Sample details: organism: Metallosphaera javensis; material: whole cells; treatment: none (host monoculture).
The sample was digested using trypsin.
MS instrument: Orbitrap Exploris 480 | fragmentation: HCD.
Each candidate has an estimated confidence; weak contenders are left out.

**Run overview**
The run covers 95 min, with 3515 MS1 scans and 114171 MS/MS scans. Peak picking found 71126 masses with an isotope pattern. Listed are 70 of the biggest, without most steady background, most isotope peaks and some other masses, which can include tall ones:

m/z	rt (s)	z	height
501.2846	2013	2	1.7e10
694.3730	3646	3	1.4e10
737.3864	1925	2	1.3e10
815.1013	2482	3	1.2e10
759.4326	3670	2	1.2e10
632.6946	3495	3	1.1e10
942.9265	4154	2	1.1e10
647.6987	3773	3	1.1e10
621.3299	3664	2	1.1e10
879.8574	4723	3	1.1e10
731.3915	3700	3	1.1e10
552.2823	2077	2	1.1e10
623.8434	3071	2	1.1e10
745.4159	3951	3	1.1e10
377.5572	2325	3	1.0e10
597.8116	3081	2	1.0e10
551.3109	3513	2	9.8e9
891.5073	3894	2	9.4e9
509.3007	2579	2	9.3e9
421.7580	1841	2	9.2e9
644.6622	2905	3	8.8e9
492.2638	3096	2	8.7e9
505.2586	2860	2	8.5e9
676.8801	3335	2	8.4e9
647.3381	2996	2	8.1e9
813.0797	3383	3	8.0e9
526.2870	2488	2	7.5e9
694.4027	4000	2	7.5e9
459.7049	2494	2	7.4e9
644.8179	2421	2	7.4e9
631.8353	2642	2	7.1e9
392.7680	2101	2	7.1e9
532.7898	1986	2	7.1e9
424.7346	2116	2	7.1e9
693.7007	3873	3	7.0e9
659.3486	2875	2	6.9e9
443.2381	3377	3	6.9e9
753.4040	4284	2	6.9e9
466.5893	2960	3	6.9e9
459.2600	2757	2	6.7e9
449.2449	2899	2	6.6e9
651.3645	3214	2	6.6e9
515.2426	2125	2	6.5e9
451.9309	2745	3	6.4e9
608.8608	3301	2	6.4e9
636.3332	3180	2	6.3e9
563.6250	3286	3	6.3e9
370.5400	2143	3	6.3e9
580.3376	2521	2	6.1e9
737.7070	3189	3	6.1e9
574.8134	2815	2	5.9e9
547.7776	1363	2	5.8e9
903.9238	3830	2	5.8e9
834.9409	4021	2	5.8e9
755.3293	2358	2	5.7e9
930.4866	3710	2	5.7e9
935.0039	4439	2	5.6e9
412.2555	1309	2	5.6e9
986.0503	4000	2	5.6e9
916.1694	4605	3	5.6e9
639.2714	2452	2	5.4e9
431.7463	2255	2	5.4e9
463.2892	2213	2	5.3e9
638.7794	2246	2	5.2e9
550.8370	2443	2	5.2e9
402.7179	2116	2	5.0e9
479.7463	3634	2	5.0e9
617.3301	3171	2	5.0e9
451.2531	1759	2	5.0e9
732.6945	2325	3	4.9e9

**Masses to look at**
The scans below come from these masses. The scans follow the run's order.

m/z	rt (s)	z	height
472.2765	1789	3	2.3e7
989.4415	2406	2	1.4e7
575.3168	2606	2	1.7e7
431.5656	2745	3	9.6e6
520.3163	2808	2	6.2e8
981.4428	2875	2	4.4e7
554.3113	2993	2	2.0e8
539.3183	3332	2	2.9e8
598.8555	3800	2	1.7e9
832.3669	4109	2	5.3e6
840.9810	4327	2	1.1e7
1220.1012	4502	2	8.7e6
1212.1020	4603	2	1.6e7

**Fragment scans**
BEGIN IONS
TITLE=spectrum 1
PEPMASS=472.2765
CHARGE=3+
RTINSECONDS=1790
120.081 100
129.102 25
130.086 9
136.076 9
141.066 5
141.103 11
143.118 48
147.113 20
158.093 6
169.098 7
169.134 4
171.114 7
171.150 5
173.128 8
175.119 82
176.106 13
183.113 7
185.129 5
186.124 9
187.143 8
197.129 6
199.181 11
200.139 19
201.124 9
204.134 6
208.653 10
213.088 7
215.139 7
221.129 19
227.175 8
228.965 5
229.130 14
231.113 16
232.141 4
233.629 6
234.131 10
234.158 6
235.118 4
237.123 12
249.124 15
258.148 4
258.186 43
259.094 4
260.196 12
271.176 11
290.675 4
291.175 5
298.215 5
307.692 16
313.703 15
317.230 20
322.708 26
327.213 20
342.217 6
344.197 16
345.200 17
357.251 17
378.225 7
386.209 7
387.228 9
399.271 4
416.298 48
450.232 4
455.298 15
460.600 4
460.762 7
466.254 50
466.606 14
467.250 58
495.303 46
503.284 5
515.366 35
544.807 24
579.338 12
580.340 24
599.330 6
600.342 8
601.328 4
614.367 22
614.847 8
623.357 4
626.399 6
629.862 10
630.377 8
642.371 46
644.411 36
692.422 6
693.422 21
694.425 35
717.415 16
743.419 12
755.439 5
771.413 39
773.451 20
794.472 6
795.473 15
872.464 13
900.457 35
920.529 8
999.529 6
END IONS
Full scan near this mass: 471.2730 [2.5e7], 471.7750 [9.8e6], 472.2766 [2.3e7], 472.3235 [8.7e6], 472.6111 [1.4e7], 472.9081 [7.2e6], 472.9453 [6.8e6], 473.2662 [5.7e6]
Annotation: -
Top candidate: none found

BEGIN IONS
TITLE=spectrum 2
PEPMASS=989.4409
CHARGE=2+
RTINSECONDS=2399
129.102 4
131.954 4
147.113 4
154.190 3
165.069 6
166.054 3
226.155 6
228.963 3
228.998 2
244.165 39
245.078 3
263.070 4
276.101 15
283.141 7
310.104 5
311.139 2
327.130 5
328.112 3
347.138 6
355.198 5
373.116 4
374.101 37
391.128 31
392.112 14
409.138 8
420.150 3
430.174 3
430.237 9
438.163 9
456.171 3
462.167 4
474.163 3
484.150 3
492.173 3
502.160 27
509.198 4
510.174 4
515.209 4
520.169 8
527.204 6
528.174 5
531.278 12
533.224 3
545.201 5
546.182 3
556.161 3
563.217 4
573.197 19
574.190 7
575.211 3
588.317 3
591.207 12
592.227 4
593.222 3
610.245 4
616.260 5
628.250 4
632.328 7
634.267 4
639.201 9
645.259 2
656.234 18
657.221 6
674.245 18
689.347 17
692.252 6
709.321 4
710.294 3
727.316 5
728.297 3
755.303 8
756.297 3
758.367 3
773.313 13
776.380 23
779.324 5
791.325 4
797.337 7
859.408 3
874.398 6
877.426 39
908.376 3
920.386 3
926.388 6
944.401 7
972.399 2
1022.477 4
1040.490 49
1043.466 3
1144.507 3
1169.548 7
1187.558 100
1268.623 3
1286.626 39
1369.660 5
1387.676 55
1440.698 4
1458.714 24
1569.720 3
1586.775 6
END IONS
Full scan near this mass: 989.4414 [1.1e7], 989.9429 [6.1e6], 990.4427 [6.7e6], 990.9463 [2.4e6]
Annotation: 147.113 y1 +K | 244.165 y2 +P | 531.278 y5 +TGE | 632.328 y6 +T | 689.347 y7 +G | 776.380 y8 +S | 877.426 y9 +T | 1040.490 y10 +Y | 1187.558 y11 +F | 1286.626 y12 +V | 1387.676 y13 +T | 1458.714 y14 +A | 1586.775 y15 +Q | 245.078 b2 +ED | 392.112 b3 +M[Oxidation] | 520.169 b4 +Q | 591.207 b5 +A | 692.252 b6 +T | 791.325 b7 +V | 129.102 y1-H2O | 226.155 y2-H2O | 355.198 y3-H2O | 758.367 y8-H2O | 859.408 y9-H2O | 1022.477 y10-H2O | 1169.548 y11-H2O | 1268.623 y12-H2O | 1369.660 y13-H2O | 1440.698 y14-H2O | 328.112 b3-CH4SO | 374.101 b3-H2O | 456.171 b4-CH4SO | 502.160 b4-H2O | 573.197 b5-H2O | 674.245 b6-H2O | 773.313 b7-H2O | 874.398 b8-CH4SO | 920.386 b8-H2O | 492.173 a4 | 563.217 a5 | 263.070 int DM[Oxidation] | 276.101 int M[Oxidation]Q | 311.139 int FY | 347.138 int M[Oxidation]QA | 391.128 int DM[Oxidation]Q | 462.167 int DM[Oxidation]QA
Top candidate: EDM[Oxidation]QATVFYTSGTTGEPK
Confidence: 99%

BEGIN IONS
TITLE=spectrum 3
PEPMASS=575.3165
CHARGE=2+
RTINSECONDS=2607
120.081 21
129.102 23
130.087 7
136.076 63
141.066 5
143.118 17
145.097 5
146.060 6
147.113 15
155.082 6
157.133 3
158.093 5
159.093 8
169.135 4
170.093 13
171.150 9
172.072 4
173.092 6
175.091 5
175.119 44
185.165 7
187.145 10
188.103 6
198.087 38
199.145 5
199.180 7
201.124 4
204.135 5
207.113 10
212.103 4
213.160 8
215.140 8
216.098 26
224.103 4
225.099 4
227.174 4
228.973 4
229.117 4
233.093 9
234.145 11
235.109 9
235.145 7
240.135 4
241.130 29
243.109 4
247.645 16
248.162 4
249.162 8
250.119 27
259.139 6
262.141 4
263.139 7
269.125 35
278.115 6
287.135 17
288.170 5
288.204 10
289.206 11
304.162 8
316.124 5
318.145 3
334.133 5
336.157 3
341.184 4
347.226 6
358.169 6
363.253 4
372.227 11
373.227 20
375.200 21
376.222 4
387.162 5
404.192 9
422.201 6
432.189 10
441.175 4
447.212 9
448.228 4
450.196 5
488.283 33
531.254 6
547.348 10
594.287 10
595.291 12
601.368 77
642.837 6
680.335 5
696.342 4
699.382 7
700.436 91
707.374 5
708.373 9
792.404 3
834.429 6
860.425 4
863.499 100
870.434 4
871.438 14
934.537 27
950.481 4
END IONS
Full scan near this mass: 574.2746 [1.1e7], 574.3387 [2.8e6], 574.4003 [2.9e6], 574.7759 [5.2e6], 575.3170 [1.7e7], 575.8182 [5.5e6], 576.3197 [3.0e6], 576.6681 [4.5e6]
Annotation: 175.119 y1 +R | 375.200 y3 +GE[Methyl] | 488.283 y4 +L | 601.368 y5 +L | 700.436 y6 +V | 863.499 y7 +Y | 934.537 y8 +A | 216.098 b3 +GGT | 287.135 b4 +A | 450.196 b5 +Y | 158.093 y1-NH3 | 358.169 y3-NH3 | 198.087 b3-H2O | 269.125 b4-H2O | 432.189 b5-H2O | 531.254 b6-H2O | 188.103 a3 | 259.139 a4 | 422.201 a5 | 145.097 int TA-CO | 155.082 int TA-H2O | 173.092 int TA | 185.165 int VL-CO | 199.180 int LL-CO | 207.113 int AY-CO | 213.160 int VL | 227.174 int LL | 235.109 int AY | 235.145 int YV-CO | 263.139 int YV | 318.145 int TAY-H2O | 336.157 int TAY | 376.222 int YVL | 136.076 Imm-Y
Top candidate: GGTAYVLLGE[Methyl]R
Confidence: 80%

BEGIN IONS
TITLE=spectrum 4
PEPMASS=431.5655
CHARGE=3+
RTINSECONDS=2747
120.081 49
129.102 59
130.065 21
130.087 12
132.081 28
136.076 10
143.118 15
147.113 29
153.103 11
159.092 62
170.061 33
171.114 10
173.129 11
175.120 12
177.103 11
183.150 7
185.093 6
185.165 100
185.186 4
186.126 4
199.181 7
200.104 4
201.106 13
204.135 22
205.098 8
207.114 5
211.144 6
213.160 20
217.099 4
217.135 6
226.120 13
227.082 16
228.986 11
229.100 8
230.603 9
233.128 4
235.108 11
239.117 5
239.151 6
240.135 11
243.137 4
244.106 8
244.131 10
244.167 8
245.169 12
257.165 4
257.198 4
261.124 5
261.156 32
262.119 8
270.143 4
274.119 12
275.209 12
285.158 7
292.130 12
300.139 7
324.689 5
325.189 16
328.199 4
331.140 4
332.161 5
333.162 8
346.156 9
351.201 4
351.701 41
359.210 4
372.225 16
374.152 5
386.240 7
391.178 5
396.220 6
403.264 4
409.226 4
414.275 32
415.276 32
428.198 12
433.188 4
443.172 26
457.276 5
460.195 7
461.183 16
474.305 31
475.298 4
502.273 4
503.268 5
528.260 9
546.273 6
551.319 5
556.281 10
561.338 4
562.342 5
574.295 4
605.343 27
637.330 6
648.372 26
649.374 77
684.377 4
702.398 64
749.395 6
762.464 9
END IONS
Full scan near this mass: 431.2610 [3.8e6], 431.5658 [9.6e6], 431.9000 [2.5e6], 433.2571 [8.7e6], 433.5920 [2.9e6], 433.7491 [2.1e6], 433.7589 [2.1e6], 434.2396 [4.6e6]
Annotation: 147.113 y1 +K | 275.209 y2 +K | 403.264 y3 +Q | 474.305 y4 +A | 605.343 y5 +M | 702.398 y6 +P | 351.701 y6 2+ | 244.106 b2 +WG | 391.178 b3 +F | 129.102 y1-H2O | 130.087 y1-NH3 | 257.198 y2-H2O | 386.240 y3-NH3 | 457.276 y4-NH3 | 460.195 b4-H2O | 274.119 int GFS-H2O | 292.130 int GFS | 300.139 int PMA | 328.199 int AQK | 428.198 int PMAQ | 120.081 Imm-F | 159.092 Imm-W
Top candidate: WGFSIPMAQKK
Confidence: 50%
Lower-ranked matches: WGFSLPMAQKK (50%)

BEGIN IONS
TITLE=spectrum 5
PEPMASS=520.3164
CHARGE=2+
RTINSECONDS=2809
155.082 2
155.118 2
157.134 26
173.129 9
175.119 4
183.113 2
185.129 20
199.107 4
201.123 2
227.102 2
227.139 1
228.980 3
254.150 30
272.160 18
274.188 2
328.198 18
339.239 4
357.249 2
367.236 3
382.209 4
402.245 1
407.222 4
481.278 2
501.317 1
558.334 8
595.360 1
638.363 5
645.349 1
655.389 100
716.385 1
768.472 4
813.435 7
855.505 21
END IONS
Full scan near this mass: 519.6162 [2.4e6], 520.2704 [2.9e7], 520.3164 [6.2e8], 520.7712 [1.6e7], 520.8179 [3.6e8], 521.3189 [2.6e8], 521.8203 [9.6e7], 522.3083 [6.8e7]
Annotation: 175.119 y1 +R | 274.188 y2 +V | 402.245 y3 +Q | 501.317 y4 +V | 558.334 y5 +G | 655.389 y6 +P | 328.198 y6 2+ | 768.472 y7 +I | 855.505 y8 +S | 185.129 b2 +AL | 272.160 b3 +S | 638.363 y6-NH3 | 254.150 b3-H2O | 367.236 b4-H2O | 157.134 a2 | 155.082 int PG | 173.129 int LS-CO | 183.113 int LS-H2O | 201.123 int LS | 382.209 int PGVQ | 481.278 int PGVQV
Top candidate: ALSIPGVQVR
Confidence: 99%

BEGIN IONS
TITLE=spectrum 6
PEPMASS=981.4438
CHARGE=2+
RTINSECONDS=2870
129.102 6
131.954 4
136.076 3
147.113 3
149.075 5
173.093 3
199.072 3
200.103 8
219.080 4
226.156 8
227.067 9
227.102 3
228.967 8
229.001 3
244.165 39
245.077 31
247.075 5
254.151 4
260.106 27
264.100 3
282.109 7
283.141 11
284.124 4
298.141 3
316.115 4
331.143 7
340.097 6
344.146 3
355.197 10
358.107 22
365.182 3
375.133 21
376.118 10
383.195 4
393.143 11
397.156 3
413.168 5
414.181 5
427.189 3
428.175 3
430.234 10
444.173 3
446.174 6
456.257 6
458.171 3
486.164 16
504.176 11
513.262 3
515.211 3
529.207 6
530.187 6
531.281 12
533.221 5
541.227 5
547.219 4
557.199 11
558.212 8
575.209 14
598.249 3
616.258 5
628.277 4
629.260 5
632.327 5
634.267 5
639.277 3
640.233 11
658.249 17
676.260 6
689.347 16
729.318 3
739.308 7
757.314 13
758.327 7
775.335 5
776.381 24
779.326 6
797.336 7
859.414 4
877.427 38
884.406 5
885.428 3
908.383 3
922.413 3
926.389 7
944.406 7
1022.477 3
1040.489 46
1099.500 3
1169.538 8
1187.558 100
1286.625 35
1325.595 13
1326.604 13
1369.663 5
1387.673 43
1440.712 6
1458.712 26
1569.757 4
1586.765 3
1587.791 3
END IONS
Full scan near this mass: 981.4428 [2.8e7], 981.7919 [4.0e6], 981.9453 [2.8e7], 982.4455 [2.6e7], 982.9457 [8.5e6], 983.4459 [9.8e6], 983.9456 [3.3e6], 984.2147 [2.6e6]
Compared with scan 2, the neutral mass is about 15.99 Da lighter. Recurring here: scan 2's y8, y9, y10, y11, y12, y13, y14 and y15. Moved by the same mass: scan 2's b3 to 376.118, b4 to 504.176, b5 to 575.209, b6 to 676.260, b7 to 775.335.
Annotation: 147.113 y1 +K | 244.165 y2 +P | 430.234 y4 +GE | 531.281 y5 +T | 632.327 y6 +T | 689.347 y7 +G | 776.381 y8 +S | 877.427 y9 +T | 1040.489 y10 +Y | 1187.558 y11 +F | 1286.625 y12 +V | 1387.673 y13 +T | 1458.712 y14 +A | 1586.765 y15 +Q | 859.414 y16 2+ +M | 245.077 b2 +ED | 376.118 b3 +M | 504.176 b4 +Q | 575.209 b5 +A | 676.260 b6 +T | 775.335 b7 +V | 129.102 y1-H2O | 226.156 y2-H2O | 355.197 y3-H2O | 513.262 y5-H2O | 1022.477 y10-H2O | 1169.538 y11-H2O | 1369.663 y13-H2O | 1440.712 y14-H2O | 1569.757 y15-NH3 | 227.067 b2-H2O | 358.107 b3-H2O | 486.164 b4-H2O | 557.199 b5-H2O | 658.249 b6-H2O | 757.314 b7-H2O | 547.219 a5 | 173.093 int AT | 200.103 int QA | 219.080 int DM-CO | 227.102 int EP | 247.075 int DM | 260.106 int MQ | 284.124 int GEP | 331.143 int MQA | 375.133 int DMQ | 446.174 int DMQA | 136.076 Imm-Y
Top candidate: EDMQATVFYTSGTTGEPK
Confidence: 99%

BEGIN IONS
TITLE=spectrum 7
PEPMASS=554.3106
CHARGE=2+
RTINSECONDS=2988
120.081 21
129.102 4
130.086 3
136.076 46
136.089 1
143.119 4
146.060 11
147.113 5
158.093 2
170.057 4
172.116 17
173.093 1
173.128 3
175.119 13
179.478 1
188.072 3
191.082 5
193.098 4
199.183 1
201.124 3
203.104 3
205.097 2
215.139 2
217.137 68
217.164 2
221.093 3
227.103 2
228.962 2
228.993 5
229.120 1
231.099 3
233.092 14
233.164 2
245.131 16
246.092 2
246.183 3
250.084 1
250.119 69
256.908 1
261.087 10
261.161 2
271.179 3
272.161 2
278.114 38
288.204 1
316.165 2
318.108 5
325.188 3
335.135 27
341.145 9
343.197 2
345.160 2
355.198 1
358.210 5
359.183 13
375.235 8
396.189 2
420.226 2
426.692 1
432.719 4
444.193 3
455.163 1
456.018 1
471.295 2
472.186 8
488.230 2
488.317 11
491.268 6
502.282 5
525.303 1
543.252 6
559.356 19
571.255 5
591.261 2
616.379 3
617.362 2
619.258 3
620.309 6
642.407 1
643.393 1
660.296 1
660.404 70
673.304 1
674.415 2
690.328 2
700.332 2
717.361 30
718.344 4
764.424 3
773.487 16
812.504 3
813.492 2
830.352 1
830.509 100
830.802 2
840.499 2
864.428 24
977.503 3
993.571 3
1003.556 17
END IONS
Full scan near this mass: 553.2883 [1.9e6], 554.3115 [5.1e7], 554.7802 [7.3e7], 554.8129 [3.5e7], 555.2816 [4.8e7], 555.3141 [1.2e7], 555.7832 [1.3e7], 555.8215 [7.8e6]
Annotation: 175.119 y1 +R | 288.204 y2 +L | 375.235 y3 +S | 488.317 y4 +L | 559.356 y5 +A | 660.404 y6 +T | 773.487 y7 +I | 830.509 y8 +G | 993.571 y9 +Y | 278.114 b2 +NY | 335.135 b3 +G | 620.309 b6 +ITA | 158.093 y1-NH3 | 271.179 y2-NH3 | 358.210 y3-NH3 | 471.295 y4-NH3 | 812.504 y8-H2O | 261.087 b2-NH3 | 318.108 b3-NH3 | 250.119 a2 | 173.093 int TA | 173.128 int LS-CO | 193.098 int YG-CO | 201.124 int LS | 215.139 int IT | 221.093 int YG | 272.161 int GIT | 343.197 int GITA | 136.076 Imm-Y
Top candidate: NYGITALSLR
Confidence: 99%

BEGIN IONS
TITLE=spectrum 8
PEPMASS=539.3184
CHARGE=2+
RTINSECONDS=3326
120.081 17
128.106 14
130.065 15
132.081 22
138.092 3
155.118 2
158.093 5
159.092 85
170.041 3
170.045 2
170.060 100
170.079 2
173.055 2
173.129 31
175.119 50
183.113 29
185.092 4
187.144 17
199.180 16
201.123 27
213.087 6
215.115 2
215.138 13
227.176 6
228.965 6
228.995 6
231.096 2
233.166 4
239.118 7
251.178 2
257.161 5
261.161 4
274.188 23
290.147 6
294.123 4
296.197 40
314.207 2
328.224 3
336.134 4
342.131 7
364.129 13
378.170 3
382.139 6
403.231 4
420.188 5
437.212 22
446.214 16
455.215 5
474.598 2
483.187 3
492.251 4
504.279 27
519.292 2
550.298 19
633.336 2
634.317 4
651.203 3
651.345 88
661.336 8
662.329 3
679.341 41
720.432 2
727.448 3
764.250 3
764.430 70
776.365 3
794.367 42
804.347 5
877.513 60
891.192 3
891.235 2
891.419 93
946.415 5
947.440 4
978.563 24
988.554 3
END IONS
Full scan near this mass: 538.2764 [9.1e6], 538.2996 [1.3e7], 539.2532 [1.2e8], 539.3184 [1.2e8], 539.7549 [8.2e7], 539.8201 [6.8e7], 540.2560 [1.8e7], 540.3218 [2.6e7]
Annotation: 175.119 y1 +R | 274.188 y2 +V | 403.231 y3 +E | 504.279 y4 +T | 651.345 y5 +F | 764.430 y6 +L | 877.513 y7 +L | 978.563 y8 +T | 201.123 b2 +VT | 314.207 b3 +L | 158.093 y1-NH3 | 257.161 y2-NH3 | 633.336 y5-H2O | 634.317 y5-NH3 | 183.113 b2-H2O | 296.197 b3-H2O | 173.129 a2 | 187.144 int TL-CO | 199.180 int LL-CO | 213.087 int TE-H2O | 215.138 int TL | 227.176 int LL | 231.096 int TE | 233.166 int LF-CO | 261.161 int LF | 328.224 int TLL | 120.081 Imm-F
Top candidate: VTLLFTEVR
Confidence: 99%
Likely interfering peptide: WPDELFDR [z=2] - 290.147 y2 | 437.212 y3 | 550.298 y4 | 679.341 y5 | 794.367 y6 | 891.419 y7

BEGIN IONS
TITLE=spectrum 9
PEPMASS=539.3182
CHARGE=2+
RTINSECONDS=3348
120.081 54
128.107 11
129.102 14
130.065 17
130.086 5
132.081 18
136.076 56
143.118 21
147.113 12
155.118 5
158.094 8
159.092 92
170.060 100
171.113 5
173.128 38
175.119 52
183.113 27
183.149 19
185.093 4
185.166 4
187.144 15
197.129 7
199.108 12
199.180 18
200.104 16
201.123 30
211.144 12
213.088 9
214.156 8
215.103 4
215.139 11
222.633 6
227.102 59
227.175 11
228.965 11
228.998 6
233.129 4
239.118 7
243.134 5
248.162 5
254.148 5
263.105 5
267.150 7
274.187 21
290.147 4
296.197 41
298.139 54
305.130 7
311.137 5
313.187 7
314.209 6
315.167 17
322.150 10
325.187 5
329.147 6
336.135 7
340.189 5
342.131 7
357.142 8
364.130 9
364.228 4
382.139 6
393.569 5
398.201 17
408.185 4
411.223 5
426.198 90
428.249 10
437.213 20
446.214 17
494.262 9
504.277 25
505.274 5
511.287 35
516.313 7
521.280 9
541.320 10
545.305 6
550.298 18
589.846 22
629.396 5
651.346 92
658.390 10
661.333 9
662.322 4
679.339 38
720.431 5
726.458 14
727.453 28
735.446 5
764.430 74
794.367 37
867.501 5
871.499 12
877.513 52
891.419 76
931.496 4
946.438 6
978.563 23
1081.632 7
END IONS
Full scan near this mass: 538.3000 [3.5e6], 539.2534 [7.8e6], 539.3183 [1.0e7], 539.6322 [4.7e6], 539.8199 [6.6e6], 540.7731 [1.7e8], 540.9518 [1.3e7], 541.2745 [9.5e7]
Same precursor as scan 8 and at about the same time. The peaks in common include that scan's b3, y1, y2, y4, y5, y6, y7 and y8.
Annotation: 175.119 y1 +R | 274.187 y2 +V | 504.277 y4 +TE | 651.346 y5 +F | 764.430 y6 +L | 877.513 y7 +L | 978.563 y8 +T | 201.123 b2 +VT | 314.209 b3 +L | 158.094 y1-NH3 | 183.113 b2-H2O | 296.197 b3-H2O | 173.128 a2 | 120.081 Imm-F
Top candidate: VTLLFTEVR
Confidence: 99%
Likely interfering peptide: WPDELFDR [z=2] - 290.147 y2 | 437.213 y3 | 550.298 y4 | 679.339 y5 | 794.367 y6 | 891.419 y7

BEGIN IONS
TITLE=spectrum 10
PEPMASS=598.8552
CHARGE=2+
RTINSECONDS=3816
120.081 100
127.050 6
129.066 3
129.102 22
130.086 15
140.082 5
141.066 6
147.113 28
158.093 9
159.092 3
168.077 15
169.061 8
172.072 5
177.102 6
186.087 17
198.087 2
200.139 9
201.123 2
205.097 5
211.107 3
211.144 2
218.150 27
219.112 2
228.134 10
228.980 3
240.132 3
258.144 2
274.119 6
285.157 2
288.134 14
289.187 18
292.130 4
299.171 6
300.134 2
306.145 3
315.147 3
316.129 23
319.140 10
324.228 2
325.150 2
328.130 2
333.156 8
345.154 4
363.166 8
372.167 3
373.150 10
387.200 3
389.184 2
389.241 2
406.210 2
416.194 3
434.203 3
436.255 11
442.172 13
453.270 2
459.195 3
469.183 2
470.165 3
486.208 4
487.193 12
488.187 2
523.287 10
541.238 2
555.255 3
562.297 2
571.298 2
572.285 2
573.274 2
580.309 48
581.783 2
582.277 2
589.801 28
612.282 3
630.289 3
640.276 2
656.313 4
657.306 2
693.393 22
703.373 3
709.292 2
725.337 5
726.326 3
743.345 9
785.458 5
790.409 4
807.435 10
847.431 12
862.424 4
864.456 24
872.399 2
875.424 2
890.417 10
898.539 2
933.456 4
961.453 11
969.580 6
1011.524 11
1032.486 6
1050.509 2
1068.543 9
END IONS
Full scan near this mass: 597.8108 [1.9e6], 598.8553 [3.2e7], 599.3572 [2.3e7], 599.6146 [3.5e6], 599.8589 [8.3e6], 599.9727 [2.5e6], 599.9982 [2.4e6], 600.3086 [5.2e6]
Annotation: 147.113 y1 +K | 389.241 y3 +LE | 785.458 y6 +WPL | 898.539 y7 +L | 969.580 y8 +A | 228.134 b2 +VQ | 299.171 b3 +A | 129.102 y1-H2O | 130.086 y1-NH3 | 258.144 y2-H2O | 211.107 b2-NH3 | 200.139 a2 | 159.092 Imm-W
Top candidate: VQALWPLLEK
Confidence: 90%

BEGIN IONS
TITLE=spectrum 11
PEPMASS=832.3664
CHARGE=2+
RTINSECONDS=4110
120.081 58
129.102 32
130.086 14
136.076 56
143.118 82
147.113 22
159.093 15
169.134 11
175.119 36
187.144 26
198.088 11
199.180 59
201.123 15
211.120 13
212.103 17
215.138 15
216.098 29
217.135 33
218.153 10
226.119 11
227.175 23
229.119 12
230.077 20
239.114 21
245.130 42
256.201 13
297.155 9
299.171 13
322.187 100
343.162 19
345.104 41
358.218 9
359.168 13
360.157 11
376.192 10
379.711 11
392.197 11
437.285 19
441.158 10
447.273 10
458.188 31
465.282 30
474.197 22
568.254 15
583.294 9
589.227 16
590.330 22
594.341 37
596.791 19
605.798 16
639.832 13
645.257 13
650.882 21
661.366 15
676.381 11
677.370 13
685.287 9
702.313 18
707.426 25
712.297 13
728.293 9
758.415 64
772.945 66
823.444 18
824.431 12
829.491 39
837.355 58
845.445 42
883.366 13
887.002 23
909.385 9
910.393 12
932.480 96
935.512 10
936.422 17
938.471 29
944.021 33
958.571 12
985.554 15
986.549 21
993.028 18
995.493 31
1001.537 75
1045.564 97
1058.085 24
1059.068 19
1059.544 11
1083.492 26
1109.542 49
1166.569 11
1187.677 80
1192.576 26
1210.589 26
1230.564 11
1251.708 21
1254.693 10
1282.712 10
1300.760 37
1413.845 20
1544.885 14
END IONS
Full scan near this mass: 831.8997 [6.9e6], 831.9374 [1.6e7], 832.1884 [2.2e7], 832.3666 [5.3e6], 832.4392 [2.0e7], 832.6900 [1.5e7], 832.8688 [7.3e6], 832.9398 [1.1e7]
Annotation: -
Top candidate: unknown

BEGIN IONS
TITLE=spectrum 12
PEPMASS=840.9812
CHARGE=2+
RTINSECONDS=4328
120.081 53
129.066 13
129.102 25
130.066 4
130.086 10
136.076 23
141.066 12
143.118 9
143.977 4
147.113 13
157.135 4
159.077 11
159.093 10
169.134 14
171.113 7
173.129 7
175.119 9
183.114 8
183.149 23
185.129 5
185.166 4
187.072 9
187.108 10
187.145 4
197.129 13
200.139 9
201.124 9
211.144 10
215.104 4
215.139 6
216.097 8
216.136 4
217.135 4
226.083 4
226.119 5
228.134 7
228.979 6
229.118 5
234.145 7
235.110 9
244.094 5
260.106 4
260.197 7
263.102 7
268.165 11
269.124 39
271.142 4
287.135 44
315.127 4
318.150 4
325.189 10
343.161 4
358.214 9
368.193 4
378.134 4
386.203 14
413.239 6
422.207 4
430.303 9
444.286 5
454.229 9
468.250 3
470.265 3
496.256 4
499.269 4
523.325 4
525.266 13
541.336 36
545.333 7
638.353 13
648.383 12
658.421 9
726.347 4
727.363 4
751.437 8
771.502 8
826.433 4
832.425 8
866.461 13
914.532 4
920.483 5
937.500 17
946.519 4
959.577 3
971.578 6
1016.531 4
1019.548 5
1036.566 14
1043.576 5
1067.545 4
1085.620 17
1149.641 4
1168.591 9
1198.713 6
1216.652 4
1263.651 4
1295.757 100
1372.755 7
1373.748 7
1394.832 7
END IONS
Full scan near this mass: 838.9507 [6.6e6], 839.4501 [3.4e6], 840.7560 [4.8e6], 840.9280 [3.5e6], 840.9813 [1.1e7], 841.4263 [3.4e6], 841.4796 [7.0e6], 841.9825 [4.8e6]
Annotation: 147.113 y1 +K | 260.197 y2 +I | 430.303 y4 +AV | 545.333 y5 +D | 658.421 y6 +L | 771.502 y7 +L | 971.578 y9 +EA | 1085.620 y10 +N | 1198.713 y11 +I | 1295.757 y12 +P | 648.383 y12 2+ | 1394.832 y13 +V | 159.077 b2 +AS | 287.135 b3 +Q | 386.203 b4 +V | 129.102 y1-H2O | 130.086 y1-NH3 | 141.066 b2-H2O | 269.124 b3-H2O | 368.193 b4-H2O | 315.127 int NEA | 325.189 int QVP | 413.239 int ALLD | 454.229 int PINE | 525.266 int PINEA | 638.353 int PINEAL
Top candidate: ASQVPINEALLDAVIK
Confidence: 99%

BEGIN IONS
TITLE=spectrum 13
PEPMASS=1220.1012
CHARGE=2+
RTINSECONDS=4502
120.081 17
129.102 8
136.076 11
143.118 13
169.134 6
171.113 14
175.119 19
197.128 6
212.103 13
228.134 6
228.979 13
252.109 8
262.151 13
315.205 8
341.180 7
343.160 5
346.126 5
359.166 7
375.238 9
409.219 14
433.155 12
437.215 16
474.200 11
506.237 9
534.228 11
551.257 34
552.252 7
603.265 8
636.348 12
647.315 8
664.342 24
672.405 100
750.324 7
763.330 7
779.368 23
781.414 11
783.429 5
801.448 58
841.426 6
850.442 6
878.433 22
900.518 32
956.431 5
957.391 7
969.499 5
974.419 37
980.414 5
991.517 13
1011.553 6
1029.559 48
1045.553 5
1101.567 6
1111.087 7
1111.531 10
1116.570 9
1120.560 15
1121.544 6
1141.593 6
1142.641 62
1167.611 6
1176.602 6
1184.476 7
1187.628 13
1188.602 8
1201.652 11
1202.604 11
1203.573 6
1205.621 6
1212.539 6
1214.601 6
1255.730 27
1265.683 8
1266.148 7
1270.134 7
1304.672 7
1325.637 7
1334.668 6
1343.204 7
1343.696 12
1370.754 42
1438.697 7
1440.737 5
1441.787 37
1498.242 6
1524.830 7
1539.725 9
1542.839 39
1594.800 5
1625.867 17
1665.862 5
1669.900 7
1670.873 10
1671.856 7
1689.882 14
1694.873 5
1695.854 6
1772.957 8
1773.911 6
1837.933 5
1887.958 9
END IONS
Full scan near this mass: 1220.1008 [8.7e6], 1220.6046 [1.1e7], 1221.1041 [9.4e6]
Annotation: -
Top candidate: no peptide assigned

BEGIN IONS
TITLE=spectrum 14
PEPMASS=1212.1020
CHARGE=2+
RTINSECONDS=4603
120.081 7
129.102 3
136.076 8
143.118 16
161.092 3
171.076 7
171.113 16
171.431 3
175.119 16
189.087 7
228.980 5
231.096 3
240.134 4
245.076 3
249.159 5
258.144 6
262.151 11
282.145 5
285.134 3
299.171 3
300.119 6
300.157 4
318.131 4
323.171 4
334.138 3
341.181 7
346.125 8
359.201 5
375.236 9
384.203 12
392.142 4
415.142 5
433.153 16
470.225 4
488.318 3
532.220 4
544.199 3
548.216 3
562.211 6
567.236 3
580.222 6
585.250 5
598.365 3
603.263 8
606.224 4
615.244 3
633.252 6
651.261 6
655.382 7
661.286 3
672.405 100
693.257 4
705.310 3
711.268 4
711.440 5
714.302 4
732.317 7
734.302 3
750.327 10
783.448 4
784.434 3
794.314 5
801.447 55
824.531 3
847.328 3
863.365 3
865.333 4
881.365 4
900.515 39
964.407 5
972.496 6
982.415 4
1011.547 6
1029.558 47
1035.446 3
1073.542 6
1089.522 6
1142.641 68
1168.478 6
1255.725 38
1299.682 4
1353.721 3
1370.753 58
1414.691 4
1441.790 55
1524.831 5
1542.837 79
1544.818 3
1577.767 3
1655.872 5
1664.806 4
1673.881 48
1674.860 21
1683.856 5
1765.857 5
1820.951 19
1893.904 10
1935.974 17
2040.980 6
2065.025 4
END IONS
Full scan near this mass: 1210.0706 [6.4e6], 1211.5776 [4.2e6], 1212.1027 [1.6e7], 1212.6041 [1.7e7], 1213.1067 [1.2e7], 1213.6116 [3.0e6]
Annotation: -
Top candidate: unassigned

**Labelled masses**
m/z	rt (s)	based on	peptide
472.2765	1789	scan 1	unlabelled
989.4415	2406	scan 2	EDM[Oxidation]QATVFYTSGTTGEPK
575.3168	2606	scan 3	GGTAYVLLGE[Methyl]R (uncertain)
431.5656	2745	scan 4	WGFSIPMAQKK (I or L uncertain)
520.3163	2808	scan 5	ALSIPGVQVR
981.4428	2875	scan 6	EDMQATVFYTSGTTGEPK
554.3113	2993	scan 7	NYGITALSLR
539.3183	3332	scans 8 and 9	VTLLFTEVR
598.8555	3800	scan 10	VQALWPLLEK
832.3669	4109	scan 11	unlabelled
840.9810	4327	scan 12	ASQVPINEALLDAVIK
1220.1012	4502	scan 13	unlabelled
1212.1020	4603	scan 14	unlabelled